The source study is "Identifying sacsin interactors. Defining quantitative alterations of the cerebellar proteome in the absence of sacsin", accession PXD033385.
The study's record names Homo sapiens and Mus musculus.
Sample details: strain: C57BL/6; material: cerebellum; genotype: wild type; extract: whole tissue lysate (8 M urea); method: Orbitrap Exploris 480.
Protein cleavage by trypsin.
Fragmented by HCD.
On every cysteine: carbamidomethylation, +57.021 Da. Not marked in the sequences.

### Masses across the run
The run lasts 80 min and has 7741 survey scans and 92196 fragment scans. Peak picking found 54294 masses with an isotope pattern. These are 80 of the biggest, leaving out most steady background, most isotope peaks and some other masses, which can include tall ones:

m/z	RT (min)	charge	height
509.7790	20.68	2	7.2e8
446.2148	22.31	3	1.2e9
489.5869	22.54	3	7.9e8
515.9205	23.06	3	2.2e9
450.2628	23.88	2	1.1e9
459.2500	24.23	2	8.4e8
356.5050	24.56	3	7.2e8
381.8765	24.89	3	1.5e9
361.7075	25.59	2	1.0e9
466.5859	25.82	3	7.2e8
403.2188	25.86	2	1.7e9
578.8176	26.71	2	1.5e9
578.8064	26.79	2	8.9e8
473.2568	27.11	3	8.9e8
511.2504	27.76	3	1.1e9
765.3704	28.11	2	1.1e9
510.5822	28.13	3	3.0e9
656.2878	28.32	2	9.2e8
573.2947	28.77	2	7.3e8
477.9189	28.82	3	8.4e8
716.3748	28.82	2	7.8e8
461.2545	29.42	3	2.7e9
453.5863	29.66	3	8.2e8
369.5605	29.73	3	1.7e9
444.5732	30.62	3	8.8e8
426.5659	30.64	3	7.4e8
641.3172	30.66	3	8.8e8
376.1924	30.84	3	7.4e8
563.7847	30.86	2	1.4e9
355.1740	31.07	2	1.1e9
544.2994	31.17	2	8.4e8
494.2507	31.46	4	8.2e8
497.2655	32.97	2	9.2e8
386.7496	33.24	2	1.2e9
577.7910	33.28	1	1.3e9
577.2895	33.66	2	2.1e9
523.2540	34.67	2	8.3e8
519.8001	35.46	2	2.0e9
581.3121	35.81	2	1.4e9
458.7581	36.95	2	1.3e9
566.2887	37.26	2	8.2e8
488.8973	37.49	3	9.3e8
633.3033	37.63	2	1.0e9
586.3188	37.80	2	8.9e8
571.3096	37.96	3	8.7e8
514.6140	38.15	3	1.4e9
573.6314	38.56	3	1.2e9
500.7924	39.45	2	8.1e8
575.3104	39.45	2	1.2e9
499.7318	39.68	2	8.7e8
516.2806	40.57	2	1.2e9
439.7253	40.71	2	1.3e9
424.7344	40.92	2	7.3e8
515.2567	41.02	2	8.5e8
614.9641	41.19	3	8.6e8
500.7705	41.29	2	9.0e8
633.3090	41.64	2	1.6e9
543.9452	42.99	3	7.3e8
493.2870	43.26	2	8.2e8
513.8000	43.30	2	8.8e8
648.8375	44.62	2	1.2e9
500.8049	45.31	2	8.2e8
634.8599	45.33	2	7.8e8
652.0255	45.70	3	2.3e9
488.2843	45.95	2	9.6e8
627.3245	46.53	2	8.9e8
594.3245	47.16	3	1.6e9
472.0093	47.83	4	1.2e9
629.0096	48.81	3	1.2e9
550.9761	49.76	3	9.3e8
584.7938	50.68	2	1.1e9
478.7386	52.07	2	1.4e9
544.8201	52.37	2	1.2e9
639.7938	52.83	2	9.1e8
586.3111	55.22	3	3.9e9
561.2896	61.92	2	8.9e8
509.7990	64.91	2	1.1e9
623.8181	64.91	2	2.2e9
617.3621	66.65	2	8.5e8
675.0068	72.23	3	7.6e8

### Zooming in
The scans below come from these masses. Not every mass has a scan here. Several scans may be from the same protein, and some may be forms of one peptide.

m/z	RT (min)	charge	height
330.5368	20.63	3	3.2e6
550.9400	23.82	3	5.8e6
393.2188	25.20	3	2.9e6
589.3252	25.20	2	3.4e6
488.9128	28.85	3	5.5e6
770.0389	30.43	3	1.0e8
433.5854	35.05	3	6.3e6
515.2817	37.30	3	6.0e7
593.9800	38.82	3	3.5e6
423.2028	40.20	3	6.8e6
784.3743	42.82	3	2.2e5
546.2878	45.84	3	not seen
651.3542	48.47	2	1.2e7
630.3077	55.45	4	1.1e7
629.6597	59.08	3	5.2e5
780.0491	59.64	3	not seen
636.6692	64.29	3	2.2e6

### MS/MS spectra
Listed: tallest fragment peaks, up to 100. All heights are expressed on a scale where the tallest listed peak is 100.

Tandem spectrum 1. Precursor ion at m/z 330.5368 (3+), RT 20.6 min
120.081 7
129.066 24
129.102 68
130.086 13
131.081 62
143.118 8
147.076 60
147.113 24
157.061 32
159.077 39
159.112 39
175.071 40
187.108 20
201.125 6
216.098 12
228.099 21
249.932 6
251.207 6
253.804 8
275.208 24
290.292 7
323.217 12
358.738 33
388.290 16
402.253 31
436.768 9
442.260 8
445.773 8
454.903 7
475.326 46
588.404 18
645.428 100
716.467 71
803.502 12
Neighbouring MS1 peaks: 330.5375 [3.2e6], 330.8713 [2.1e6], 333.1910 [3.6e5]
Candidate: VSSAGLSLKK
Est. probability: 99%
Not ruled out: nothing close
Explained peaks:
129.066: internal AG
129.102: y1-H2O+
130.086: y1-NH3+
131.081: internal SA-CO
147.076: internal SS-CO
147.113: y1+
157.061: internal SS-H2O
159.077: internal SA
159.112: a2+
175.071: internal SS
187.108: b2+
201.125: internal LS
216.098: internal SAG
275.208: y2+
323.217: y6++
358.738: y7++
388.290: y3+
402.253: y8++
436.768: y9-H2O++
445.773: y9++
475.326: y4+
588.404: y5+
645.428: y6+
716.467: y7+
803.502: y8+

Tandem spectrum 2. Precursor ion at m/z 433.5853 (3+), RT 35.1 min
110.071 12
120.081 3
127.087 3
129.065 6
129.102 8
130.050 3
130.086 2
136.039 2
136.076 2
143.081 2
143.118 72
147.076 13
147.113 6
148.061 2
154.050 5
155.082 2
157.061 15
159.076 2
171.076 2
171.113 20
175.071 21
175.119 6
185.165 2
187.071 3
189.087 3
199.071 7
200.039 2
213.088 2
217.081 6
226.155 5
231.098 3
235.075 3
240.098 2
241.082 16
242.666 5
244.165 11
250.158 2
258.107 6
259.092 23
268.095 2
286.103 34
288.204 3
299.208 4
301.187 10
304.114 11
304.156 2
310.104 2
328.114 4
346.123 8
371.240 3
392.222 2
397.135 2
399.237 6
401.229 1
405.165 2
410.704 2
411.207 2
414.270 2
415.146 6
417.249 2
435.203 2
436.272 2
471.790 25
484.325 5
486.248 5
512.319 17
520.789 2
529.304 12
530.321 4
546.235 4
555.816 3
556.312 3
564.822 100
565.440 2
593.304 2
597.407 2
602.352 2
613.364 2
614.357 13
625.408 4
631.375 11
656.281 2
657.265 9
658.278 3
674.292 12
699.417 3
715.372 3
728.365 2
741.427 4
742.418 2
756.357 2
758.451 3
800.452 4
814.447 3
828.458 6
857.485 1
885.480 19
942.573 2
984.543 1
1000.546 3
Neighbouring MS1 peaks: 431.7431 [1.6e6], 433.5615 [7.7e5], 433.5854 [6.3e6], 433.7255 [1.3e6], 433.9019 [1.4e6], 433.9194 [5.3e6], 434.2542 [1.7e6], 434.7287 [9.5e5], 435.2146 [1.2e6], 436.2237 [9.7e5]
Candidate: AVADAIRTSLGPK
Est. probability: 99%
Not ruled out: nothing close
Explained peaks:
127.087: internal GP-CO
129.102: y1-H2O+
130.086: y1-NH3+
143.118: a2+
147.113: y1+
155.082: internal GP
159.076: internal AD-CO
171.076: internal TS-H2O
171.113: b2+
187.071: internal AD
189.087: internal TS
226.155: y2-H2O+
244.165: y2+
258.107: internal ADA
301.187: y3+
371.240: internal IRT
414.270: y4+
436.272: y8++
471.790: y9++
520.789: y10-NH3++
529.304: y10++
555.816: y11-H2O++
556.312: y11-NH3++
564.822: y11++
602.352: y6+
614.357: y12++
741.427: y7-NH3+
758.451: y7+
857.485: a9+
885.480: b9+
942.573: y9+

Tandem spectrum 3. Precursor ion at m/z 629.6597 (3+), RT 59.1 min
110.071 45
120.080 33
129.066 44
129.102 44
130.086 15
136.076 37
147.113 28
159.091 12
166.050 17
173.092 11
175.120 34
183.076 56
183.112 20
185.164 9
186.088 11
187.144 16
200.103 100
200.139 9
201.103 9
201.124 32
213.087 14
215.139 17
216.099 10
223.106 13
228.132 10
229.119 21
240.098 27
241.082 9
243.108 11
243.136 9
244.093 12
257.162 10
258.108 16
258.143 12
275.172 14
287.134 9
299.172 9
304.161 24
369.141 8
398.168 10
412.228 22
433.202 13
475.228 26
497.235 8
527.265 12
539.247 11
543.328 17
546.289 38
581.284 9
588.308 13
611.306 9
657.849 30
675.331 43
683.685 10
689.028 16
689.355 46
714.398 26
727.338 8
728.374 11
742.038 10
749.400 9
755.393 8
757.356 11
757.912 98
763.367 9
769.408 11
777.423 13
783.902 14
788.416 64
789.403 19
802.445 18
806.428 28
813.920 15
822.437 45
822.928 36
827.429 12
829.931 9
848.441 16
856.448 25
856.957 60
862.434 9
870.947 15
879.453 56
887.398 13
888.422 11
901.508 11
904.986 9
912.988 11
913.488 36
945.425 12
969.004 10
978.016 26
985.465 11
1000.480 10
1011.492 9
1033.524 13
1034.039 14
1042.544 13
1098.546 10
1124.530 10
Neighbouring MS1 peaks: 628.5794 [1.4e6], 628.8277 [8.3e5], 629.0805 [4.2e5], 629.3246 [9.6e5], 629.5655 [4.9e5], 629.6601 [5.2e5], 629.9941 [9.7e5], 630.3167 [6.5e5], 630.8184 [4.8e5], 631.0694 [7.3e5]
Candidate: GANESLERQILELEER selected as M+1
Est. probability: 99%
Not ruled out: nothing close
Explained peaks:
129.066: b2+
175.120: y1+
243.108: b3+
287.134: y2-NH3+
304.161: y2+
433.202: y3+
546.289: y4+
657.849: y10++
675.331: y5+
714.398: y11++
749.400: y12-NH3++
757.912: y12++
788.416: y6+
813.920: y13-NH3++
822.437: y13++
870.947: y14-NH3++
879.453: y14++
901.508: y7+
985.465: b9+
1098.546: b10+

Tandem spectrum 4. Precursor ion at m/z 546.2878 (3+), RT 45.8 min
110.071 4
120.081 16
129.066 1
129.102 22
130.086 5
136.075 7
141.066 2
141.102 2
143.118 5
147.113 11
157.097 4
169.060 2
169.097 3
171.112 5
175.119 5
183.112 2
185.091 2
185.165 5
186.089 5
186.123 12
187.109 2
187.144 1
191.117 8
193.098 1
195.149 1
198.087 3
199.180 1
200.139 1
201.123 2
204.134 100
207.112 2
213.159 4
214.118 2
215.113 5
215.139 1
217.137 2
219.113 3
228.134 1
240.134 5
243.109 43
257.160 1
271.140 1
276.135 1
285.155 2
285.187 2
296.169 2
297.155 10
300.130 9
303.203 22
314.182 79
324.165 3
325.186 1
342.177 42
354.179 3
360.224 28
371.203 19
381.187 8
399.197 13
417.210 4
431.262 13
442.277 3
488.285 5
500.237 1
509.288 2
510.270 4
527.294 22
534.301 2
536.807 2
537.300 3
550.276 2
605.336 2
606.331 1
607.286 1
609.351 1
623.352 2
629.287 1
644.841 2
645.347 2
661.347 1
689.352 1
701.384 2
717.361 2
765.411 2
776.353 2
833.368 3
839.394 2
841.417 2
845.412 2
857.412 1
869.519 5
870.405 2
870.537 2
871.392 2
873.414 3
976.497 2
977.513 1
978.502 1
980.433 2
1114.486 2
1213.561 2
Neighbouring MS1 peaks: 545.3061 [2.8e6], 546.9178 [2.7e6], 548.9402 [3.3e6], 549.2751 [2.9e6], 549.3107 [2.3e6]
Candidate: KGQKSNNLNTPNHGK
Est. probability: 90%
Not ruled out: nothing close
Explained peaks:
110.071: Imm-H
129.102: y1-H2O+
130.086: y1-NH3+
147.113: y1+
169.097: b2-NH3+
186.123: b2+
187.109: y2-NH3+
204.134: y2+
296.169: b3-H2O+
297.155: b3-NH3+
314.182: b3+
324.165: y3-NH3+
342.177: internal NNL
442.277: b4+
717.361: b13++
976.497: y9-H2O+

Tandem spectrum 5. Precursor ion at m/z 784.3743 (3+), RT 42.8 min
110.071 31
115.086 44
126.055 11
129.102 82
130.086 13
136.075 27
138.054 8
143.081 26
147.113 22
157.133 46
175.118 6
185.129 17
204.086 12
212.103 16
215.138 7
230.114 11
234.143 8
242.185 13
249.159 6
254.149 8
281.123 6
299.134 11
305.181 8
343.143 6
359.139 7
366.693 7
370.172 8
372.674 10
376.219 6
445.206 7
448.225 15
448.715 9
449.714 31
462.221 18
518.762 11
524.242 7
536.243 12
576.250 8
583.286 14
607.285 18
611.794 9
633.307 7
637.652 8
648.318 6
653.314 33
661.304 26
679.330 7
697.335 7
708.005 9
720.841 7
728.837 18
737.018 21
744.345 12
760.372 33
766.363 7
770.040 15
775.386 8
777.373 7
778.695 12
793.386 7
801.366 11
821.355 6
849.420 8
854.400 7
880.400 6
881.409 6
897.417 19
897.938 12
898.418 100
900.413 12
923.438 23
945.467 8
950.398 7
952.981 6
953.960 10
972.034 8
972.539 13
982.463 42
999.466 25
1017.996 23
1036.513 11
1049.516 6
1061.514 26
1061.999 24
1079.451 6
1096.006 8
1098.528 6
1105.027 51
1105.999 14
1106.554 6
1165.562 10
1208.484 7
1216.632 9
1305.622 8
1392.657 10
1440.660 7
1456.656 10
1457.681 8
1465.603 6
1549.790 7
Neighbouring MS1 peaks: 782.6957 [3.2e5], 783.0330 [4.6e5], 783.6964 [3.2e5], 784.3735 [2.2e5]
Candidate: [Carbamyl]-VSSAGLSLKKEEEEEEEEASK
Est. probability: 85%
Not ruled out: nothing close
Explained peaks:
115.086: a1+
129.102: y1-H2O+
130.086: y1-NH3+
143.081: b1+
147.113: y1+
212.103: b2-H2O+
230.114: b2+
234.143: y2+
299.134: b3-H2O+
305.181: y3+
370.172: b4-H2O+
445.206: b5+
708.005: y19+++
737.018: y20+++
778.695: prec-NH3+++
821.355: y7+
897.417: y15++
950.398: y8+
953.960: y16++
982.463: y17++
1017.996: y18++
1061.514: y19++
1079.451: y9+
1096.006: y20-H2O++
1105.027: y20++
1208.484: y10+
1465.603: y12+

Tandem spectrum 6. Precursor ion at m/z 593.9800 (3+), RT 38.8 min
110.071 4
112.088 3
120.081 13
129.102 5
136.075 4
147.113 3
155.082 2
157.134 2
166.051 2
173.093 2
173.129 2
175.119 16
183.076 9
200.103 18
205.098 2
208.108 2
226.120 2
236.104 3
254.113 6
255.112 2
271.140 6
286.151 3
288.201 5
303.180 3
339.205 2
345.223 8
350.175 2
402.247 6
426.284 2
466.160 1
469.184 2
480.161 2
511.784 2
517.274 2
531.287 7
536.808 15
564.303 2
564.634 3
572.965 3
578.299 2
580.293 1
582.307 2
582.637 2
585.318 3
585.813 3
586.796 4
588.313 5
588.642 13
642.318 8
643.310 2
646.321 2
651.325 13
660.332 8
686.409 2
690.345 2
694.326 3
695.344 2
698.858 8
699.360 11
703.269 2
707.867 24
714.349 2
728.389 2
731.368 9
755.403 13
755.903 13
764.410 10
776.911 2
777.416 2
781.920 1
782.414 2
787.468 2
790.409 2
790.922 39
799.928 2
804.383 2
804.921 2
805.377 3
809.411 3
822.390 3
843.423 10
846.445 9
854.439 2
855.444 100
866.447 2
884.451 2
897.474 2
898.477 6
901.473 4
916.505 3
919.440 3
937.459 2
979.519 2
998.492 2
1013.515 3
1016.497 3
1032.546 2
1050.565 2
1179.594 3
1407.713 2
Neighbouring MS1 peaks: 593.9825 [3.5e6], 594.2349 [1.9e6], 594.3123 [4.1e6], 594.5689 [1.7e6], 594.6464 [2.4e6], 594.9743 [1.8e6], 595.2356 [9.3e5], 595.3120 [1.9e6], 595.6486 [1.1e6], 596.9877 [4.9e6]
Candidate: unassigned

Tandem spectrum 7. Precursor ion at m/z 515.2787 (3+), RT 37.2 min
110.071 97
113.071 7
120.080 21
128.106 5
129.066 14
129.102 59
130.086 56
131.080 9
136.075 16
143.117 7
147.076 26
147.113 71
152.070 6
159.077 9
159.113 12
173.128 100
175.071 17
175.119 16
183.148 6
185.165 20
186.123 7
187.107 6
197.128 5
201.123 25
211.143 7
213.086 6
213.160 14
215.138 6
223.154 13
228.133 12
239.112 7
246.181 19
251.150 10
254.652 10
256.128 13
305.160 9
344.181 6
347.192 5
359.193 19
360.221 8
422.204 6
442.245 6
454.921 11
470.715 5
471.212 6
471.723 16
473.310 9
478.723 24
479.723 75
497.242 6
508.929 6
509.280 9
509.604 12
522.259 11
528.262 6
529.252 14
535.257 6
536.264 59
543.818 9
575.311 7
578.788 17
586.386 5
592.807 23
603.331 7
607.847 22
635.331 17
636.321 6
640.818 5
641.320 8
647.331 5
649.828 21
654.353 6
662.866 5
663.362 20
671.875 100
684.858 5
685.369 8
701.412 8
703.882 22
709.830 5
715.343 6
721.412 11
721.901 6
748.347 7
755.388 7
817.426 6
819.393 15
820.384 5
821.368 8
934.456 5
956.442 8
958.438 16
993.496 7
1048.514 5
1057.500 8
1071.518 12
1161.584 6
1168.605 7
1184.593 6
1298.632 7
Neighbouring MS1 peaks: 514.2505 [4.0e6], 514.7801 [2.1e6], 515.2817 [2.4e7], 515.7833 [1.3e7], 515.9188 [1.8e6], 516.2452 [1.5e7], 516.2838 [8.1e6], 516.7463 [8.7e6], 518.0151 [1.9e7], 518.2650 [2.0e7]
Candidate: no peptide assigned

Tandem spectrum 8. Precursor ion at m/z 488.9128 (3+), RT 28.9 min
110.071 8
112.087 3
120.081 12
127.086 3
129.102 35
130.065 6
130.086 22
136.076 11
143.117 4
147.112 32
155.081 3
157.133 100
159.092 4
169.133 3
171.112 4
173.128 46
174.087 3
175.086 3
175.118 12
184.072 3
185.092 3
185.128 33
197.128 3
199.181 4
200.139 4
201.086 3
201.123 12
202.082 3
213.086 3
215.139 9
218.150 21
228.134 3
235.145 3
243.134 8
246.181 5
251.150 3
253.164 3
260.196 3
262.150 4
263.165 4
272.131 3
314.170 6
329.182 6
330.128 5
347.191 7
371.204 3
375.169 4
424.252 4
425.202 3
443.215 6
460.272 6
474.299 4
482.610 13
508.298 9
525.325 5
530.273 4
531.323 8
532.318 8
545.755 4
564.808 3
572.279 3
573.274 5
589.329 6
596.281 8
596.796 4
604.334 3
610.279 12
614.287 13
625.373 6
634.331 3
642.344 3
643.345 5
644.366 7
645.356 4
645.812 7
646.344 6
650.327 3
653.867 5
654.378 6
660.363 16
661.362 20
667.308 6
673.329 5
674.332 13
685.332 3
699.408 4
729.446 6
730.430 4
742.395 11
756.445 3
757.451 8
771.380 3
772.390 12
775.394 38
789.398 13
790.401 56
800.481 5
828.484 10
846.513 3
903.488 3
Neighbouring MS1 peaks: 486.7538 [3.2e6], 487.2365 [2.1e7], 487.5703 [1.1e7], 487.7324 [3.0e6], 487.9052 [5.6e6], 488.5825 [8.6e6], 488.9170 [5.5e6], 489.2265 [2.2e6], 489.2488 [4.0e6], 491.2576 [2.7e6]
Candidate: LRMESW[Oxidation]DREVK
Est. probability: 30%
Not ruled out: LRM[Oxidation]ESWDREVK [10%]
Localization is not certain.
Explained peaks for the leading candidate:
112.087: Imm-R-NH3
127.086: b2-NH3++
129.102: y1-H2O+
130.086: y1-NH3+
147.112: y1+
159.092: Imm-W
246.181: y2+
253.164: b2-NH3+
530.273: b4+
531.323: y4+
545.755: b8++
610.279: b9++
646.344: y5+

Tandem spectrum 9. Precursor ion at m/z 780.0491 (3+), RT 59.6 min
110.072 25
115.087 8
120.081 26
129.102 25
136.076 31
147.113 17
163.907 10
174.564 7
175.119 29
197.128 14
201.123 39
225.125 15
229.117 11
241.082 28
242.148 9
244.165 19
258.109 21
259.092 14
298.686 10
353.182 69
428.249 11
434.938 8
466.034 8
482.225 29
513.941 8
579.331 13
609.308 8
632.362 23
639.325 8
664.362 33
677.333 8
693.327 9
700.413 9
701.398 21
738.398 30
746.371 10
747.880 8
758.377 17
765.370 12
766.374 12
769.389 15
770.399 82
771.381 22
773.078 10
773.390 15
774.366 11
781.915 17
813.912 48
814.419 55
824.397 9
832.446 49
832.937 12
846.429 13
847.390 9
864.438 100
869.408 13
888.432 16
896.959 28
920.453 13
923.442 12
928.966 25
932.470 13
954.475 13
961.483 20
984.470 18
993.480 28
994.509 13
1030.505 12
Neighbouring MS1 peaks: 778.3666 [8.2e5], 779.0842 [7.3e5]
Candidate: [Gln->pyro-Glu]-QLQEETSPDGIM[Oxidation]TEALPPARR
Est. probability: 90%
Not ruled out: nothing close
Explained peaks:
175.119: y1+
197.128: a2+
225.125: b2+
298.686: y5++
353.182: b3+
482.225: b4+
579.331: y5-NH3+
632.362: y12-CH4SO++
664.362: y12++
738.398: y14-CH4SO++
770.399: y14++
774.366: prec-NH3+++
781.915: y15-CH4SO++
813.912: y15++
814.419: y15++ isotope
832.446: y16-CH4SO++
864.438: y16++
896.959: y17-CH4SO++
920.453: y17-NH3++
928.966: y17++
961.483: y18-CH4SO++
984.470: y18-H2O++
993.480: y18++

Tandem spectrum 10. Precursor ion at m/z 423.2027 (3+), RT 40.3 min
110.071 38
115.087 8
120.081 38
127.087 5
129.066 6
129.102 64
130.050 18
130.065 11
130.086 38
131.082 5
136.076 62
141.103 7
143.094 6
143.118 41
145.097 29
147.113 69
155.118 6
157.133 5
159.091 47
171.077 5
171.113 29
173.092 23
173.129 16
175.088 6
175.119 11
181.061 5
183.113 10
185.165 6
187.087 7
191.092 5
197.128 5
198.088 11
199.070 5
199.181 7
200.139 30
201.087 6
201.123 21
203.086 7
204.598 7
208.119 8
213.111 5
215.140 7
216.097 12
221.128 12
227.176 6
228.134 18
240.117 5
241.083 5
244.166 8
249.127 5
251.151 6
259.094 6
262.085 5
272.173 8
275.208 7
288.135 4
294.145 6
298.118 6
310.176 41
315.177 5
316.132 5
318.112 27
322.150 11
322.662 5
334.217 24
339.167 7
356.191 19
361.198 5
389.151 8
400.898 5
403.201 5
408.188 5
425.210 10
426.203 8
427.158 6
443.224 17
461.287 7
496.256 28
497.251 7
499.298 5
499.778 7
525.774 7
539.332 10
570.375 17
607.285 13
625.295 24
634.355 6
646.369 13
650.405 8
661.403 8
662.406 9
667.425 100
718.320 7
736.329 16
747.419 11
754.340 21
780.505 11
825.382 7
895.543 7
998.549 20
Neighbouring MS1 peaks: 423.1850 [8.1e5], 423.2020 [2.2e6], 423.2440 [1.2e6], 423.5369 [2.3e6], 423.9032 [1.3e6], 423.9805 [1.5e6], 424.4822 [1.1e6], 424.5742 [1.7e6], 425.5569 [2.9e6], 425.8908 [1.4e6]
Candidate: NLQSAEEWYK
Est. probability: 99%
Not ruled out: nothing close
Explained peaks:
129.102: y1-H2O+
130.086: y1-NH3+
136.076: Imm-Y
147.113: y1+
159.091: Imm-W
200.139: a2+
228.134: b2+
240.117: y3-NH3++
310.176: y2+
339.167: b3-NH3+
356.191: b3+
425.210: b4-H2O+
426.203: b4-NH3+
443.224: b4+
496.256: y3+
607.285: y4-H2O+
625.295: y4+
736.329: y5-H2O+
754.340: y5+
825.382: y6+

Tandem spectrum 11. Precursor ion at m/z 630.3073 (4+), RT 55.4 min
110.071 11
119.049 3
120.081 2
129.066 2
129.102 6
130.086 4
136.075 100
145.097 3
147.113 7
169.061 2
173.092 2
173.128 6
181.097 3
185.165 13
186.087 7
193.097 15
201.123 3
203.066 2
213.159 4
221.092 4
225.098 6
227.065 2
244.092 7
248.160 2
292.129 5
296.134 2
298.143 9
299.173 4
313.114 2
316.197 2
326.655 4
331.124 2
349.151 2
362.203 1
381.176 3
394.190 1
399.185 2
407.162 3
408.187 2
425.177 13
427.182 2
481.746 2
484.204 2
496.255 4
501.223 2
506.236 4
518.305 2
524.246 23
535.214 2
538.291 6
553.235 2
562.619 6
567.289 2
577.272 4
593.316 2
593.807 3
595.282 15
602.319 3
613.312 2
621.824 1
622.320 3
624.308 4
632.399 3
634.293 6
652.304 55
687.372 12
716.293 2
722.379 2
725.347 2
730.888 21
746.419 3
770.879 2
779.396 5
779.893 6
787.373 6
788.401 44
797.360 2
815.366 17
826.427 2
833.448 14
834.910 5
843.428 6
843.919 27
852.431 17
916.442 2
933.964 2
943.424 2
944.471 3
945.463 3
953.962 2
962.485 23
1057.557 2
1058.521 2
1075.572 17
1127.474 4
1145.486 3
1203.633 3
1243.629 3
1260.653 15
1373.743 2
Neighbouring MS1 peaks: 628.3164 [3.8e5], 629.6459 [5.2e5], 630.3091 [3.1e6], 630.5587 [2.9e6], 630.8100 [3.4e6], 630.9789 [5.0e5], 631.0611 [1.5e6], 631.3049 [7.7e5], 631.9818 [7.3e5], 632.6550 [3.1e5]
Candidate: HSAEVAGYQDSIGQLESDLRNTK
Est. probability: 99%
Not ruled out: nothing close
Explained peaks:
110.071: Imm-H
129.066: internal AG
129.102: y1-H2O+
130.086: y1-NH3+
136.075: Imm-Y
147.113: y1+
173.092: y3-NH3++
173.128: internal SI-CO
186.087: internal GQ
193.097: internal GY-CO
201.123: internal SI
203.066: internal DS
221.092: internal GY
225.098: b2+
244.092: internal QD
248.160: y2+
292.129: internal YQ
296.134: b3+
298.143: b6++
299.173: internal IGQ
313.114: internal QDS-H2O
316.197: y5++
326.655: b7++
331.124: internal QDS
349.151: internal GYQ
362.203: y3+
399.185: b8-H2O++
408.187: b8++
425.177: b4+
481.746: y8++
496.255: a5+
506.236: b5-H2O+
518.305: y4+
524.246: b5+
538.291: y9++
567.289: a6+
577.272: b6-H2O+
593.316: y10-H2O++
593.807: y10-NH3++
595.282: b6+
602.319: y10++
621.824: y11-H2O++
622.320: y11-NH3++
624.308: a7+
634.293: b7-H2O+
652.304: b7+
687.372: y12++
722.379: y13-NH3++
730.888: y13++
746.419: y6+
779.396: y14-H2O++
779.893: y14-NH3++
787.373: a8+
788.401: y14++
797.360: b8-H2O+
815.366: b8+
833.448: y7+
843.428: y15-H2O++
843.919: y15-NH3++
852.431: y15++
933.964: y16++
943.424: b9+
944.471: y8-H2O+
945.463: y8-NH3+
953.962: y17-NH3++
962.485: y8+
1057.557: y9-H2O+
1075.572: y9+
1127.474: b11-H2O+
1145.486: b11+
1203.633: y10+
1243.629: y11-NH3+
1260.653: y11+
1373.743: y12+

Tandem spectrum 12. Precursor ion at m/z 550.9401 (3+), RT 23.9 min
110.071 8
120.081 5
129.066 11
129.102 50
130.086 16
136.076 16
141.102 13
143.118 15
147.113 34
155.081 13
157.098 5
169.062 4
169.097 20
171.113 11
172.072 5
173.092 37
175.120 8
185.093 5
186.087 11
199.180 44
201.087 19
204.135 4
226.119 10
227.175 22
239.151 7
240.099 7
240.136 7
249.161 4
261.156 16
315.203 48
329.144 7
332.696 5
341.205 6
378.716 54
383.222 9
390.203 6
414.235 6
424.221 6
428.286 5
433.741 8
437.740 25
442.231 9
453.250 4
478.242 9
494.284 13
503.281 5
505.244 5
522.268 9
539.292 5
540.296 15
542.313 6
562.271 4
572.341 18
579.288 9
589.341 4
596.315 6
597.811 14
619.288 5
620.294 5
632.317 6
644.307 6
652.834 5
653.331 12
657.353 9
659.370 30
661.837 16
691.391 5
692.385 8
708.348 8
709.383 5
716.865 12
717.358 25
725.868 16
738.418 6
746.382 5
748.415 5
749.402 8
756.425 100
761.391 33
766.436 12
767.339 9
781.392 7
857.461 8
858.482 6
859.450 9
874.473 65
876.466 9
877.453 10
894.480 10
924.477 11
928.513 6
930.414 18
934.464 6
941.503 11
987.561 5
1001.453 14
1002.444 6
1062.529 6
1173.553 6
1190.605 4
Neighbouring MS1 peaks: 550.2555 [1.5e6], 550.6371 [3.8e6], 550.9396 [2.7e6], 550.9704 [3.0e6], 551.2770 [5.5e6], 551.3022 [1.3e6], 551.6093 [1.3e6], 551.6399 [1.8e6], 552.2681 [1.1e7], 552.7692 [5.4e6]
Candidate: AEQQDSGRLYLENK
Est. probability: 99%
Not ruled out: nothing close
Explained peaks:
129.102: y1-H2O+
130.086: y1-NH3+
136.076: Imm-Y
147.113: y1+
173.092: a2+
201.087: b2+
261.156: y2+
329.144: b3+
503.281: y4+
540.296: y9++
597.811: y10++
652.834: y11-H2O++
653.331: y11-NH3++
661.837: y11++
716.865: y12-H2O++
717.358: y12-NH3++
725.868: y12++
Another precursor seems to contribute: QKGPQGLGQPSGSLPAK, 3+, precursor 550.64. Ions: y3+ 315.203, y4+ 428.286, b5+ 539.292, y6+ 572.341, b6+ 596.315, y7+ 659.370, y8+ 756.425, b9+ 894.480, y10+ 941.503

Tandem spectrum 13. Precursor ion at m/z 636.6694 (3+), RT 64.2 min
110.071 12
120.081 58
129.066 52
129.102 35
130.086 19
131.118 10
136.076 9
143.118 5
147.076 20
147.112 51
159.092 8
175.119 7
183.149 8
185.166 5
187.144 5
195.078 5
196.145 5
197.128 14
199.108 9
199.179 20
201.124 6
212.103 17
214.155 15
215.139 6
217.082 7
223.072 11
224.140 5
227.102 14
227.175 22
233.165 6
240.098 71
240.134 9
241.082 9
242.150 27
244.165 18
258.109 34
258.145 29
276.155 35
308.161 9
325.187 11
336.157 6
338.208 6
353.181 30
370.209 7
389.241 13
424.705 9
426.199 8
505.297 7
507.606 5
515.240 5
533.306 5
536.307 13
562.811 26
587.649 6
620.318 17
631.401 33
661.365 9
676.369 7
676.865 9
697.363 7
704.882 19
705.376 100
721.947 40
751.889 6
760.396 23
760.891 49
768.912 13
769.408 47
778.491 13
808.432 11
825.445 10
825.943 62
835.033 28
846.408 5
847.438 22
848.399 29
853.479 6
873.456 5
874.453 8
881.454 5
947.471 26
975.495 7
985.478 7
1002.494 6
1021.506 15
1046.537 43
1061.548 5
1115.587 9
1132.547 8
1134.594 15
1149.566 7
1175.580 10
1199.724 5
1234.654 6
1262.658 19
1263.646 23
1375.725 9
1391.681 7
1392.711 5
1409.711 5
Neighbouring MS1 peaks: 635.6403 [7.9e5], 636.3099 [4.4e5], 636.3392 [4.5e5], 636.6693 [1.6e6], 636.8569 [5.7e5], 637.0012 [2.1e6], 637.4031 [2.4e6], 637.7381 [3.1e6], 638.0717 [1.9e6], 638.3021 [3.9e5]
Candidate: EQLQGLN[Deamidated]DRFAVFIEK
Est. probability: 90%
Not ruled out: nothing close
Explained peaks:
120.081: Imm-F
129.102: y1-H2O+
130.086: y1-NH3+
147.112: y1+
214.155: internal QL-CO
240.098: b2-H2O+
241.082: b2-NH3+
242.150: internal QL
258.109: b2+
258.145: y2-H2O+
276.155: y2+
353.181: b3-H2O+
370.209: internal QLQ
389.241: y3+
505.297: y8++
536.307: y4+
562.811: y9++
620.318: y10++
676.865: y11++
705.376: y12++
760.396: y13-H2O++
760.891: y13-NH3++
769.408: y13++
825.943: y14++
853.479: y7+
881.454: b15++
1392.711: y12-NH3+

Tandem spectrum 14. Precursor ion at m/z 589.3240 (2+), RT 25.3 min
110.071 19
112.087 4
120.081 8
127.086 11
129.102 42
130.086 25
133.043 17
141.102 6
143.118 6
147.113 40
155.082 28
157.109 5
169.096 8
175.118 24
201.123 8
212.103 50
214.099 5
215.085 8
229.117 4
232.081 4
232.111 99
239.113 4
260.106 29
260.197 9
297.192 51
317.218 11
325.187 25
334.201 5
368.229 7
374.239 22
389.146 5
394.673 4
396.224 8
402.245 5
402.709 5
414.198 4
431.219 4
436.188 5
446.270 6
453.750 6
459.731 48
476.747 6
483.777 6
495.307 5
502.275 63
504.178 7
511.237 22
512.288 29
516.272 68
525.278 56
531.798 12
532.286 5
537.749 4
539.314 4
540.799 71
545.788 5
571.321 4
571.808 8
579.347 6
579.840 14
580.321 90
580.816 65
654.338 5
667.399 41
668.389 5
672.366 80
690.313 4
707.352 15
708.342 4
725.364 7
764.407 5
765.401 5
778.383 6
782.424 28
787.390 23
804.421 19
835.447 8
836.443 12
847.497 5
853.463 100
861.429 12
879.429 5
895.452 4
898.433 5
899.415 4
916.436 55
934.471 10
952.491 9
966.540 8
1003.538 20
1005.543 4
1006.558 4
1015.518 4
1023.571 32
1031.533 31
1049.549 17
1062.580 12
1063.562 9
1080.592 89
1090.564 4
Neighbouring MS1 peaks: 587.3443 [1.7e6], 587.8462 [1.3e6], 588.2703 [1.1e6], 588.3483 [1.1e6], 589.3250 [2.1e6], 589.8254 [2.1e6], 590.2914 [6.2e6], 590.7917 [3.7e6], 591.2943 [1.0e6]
Candidate: PGGIADRHGGLK
Est. probability: 99%
Not ruled out: nothing close
Explained peaks:
110.071: Imm-H
112.087: Imm-R-NH3
127.086: a2+
129.102: y1-H2O+
130.086: y1-NH3+
147.113: y1+
155.082: b2+
212.103: b3+
260.197: y2+
297.192: a4+
317.218: y3+
325.187: b4+
334.201: y6++
368.229: a5+
374.239: y4+
396.224: b5+
402.709: b8++
431.219: b9++
459.731: b10++
483.777: y9++
512.288: y10++
516.272: b11++
531.798: y11-H2O++
532.286: y11-NH3++
540.799: y11++
580.321: prec-H2O++
580.816: prec-NH3++
667.399: y6+
765.401: y7-NH3+
782.424: y7+
787.390: b8-NH3+
835.447: y8-H2O+
836.443: y8-NH3+
853.463: y8+
861.429: b9+
966.540: y9+
1003.538: a11+
1023.571: y10+
1031.533: b11+
1062.580: y11-H2O+
1063.562: y11-NH3+
1080.592: y11+

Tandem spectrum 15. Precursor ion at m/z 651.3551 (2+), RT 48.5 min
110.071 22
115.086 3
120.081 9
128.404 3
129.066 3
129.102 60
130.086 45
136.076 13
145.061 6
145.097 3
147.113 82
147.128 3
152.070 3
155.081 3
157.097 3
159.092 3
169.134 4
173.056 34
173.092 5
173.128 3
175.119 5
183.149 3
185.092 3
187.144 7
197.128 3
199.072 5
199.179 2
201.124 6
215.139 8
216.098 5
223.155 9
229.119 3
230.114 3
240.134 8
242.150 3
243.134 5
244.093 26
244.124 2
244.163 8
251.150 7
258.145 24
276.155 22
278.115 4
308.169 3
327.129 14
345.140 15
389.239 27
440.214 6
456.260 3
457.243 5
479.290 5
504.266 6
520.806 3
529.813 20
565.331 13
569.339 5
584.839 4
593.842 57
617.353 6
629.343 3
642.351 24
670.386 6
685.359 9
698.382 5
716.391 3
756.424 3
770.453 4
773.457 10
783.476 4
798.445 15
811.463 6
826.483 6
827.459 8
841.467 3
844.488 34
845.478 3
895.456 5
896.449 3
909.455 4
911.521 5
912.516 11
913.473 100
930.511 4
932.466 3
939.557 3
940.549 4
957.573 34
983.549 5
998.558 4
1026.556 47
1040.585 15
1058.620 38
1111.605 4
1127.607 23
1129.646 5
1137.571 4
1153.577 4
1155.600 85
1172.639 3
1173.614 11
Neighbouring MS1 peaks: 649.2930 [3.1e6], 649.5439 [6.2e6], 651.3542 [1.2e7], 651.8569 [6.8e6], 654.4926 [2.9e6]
Candidate: DGATLARLDLEK
Est. probability: 99%
Not ruled out: nothing close
Explained peaks:
129.066: internal GA
129.102: y1-H2O+
130.086: y1-NH3+
145.061: a2+
145.097: internal AT-CO
147.113: y1+
155.081: internal AT-H2O
173.056: b2+
173.092: internal AT
187.144: internal TL-CO
197.128: internal TL-H2O
201.124: internal LD-CO
215.139: internal TL
216.098: a3+
229.119: internal LD
230.114: internal GAT
243.134: internal LE
244.093: b3+
258.145: y2-H2O+
276.155: y2+
327.129: b4-H2O+
345.140: b4+
389.239: y3+
440.214: b5-H2O+
456.260: internal ARLD
457.243: b9++
479.290: y8++
504.266: y4+
520.806: y9-H2O++
529.813: y9++
565.331: y10++
584.839: y11-H2O++
593.842: y11++
617.353: y5+
642.351: prec-H2O++
685.359: b7+
756.424: y6-NH3+
770.453: a8+
773.457: y6+
798.445: b8+
826.483: y7-H2O+
827.459: y7-NH3+
844.488: y7+
895.456: b9-H2O+
896.449: b9-NH3+
913.473: b9+
939.557: y8-H2O+
940.549: y8-NH3+
957.573: y8+
998.558: a10+
1026.556: b10+
1058.620: y9+
1127.607: a11+
1155.600: b11+

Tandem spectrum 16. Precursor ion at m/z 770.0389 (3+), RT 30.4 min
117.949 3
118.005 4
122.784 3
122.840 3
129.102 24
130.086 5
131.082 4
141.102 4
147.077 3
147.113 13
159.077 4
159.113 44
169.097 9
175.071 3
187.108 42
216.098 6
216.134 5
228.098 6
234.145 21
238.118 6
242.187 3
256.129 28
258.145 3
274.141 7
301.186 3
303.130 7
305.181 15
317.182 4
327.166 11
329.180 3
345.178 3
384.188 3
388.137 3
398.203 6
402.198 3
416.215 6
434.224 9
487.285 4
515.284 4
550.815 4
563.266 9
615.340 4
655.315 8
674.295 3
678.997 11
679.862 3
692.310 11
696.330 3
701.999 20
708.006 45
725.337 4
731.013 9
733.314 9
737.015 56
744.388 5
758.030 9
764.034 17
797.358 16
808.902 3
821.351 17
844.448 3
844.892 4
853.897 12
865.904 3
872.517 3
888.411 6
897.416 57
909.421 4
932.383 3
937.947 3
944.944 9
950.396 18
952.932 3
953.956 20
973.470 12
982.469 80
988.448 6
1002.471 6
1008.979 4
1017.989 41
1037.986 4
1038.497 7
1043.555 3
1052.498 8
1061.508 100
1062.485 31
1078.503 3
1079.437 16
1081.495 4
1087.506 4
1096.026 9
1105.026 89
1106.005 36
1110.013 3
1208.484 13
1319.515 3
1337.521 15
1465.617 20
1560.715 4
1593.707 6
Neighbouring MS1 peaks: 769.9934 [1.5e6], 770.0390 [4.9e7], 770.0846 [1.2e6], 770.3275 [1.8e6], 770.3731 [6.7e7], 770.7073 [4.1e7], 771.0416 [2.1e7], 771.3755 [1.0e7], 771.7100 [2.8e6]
Compared with scan 5, this peptide measures about 43.01 Da lighter. The peaks in common include scan 5's y15++, y16++, y17++, y18++, y19++, y19+++, y20++ and y20+++. Moved by the same mass: that scan's b2+ to 187.108, b5+ to 402.198.
Candidate: VSSAGLSLKKEEEEEEEEASK
Est. probability: 99%
Not ruled out: nothing close
Explained peaks:
129.102: y1-H2O+
130.086: y1-NH3+
131.082: internal SA-CO
147.077: internal SS-CO
147.113: y1+
159.077: internal SA
159.113: a2+
169.097: b2-H2O+
175.071: internal SS
187.108: b2+
216.098: internal SAG
216.134: y2-H2O+
234.145: y2+
242.187: internal LK
256.129: b3-H2O+
258.145: internal KE
274.141: b3+
303.130: internal SSAG
305.181: y3+
317.182: a4+
327.166: b4-H2O+
329.180: internal SAGL
345.178: b4+
384.188: b5-H2O+
388.137: internal EEE
402.198: b5+
416.215: y4-H2O+
434.224: y4+
487.285: a6+
515.284: b6+
550.815: b11++
563.266: y5+
615.340: b12++
674.295: y6-H2O+
678.997: y18+++
679.862: b13++
692.310: y6+
708.006: y19+++
733.314: y12++
737.015: y20+++
744.388: b14++
764.034: prec-H2O+++
797.358: y13++
808.902: b15++
821.351: y7+
844.892: y14-H2O++
853.897: y14++
888.411: y15-H2O++
897.416: y15++
932.383: y8-H2O+
937.947: b17++
944.944: y16-H2O++
950.396: y8+
953.956: y16++
973.470: y17-H2O++
982.469: y17++
1002.471: b18++
1008.979: y18-H2O++
1017.989: y18++
1037.986: b19++
1038.497: b19++ isotope
1052.498: y19-H2O++
1061.508: y19++
1079.437: y9+
1081.495: b20++
1096.026: y20-H2O++
1105.026: y20++
1208.484: y10+
1319.515: y11-H2O+
1337.521: y11+
1465.617: y12+
1593.707: y13+

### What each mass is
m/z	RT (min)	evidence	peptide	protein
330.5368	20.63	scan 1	VSSAGLSLKK	Ina
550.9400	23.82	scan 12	AEQQDSGRLYLENK	Ccar2
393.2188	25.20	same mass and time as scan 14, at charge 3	PGGIADRHGGLK	Lin7c
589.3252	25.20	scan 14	PGGIADRHGGLK	Lin7c
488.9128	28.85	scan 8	LRMESW[Oxidation]DREVK (only a guess)	Ndufb9, if the peptide is right
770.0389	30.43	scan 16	VSSAGLSLKKEEEEEEEEASK	Ina
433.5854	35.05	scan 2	AVADAIRTSLGPK	Cct4
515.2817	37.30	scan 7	unknown	-
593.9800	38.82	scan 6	unknown	-
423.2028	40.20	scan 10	NLQSAEEWYK	Ina
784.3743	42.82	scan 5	[Carbamyl]-VSSAGLSLKKEEEEEEEEASK	Ina
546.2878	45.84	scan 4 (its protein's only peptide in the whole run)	KGQKSNNLNTPNHGK	Zfp292 (rests on one peptide)
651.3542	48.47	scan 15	DGATLARLDLEK	Ina
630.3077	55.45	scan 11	HSAEVAGYQDSIGQLESDLRNTK	Ina
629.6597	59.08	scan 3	GANESLERQILELEER selected as M+1	Ina
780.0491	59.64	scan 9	[Gln->pyro-Glu]-QLQEETSPDGIM[Oxidation]TEALPPARR	Ndufb9
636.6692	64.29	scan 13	EQLQGLN[Deamidated]DRFAVFIEK	Ina

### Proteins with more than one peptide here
- Scans 1, 3, 5, 10, 11, 13, 15 and 16: 7 peptides of Alpha-internexin (Ina, P46660). These scans cover residues 96-111, 204-215, 279-288, 331-369 and 439-459 of its 501 residues.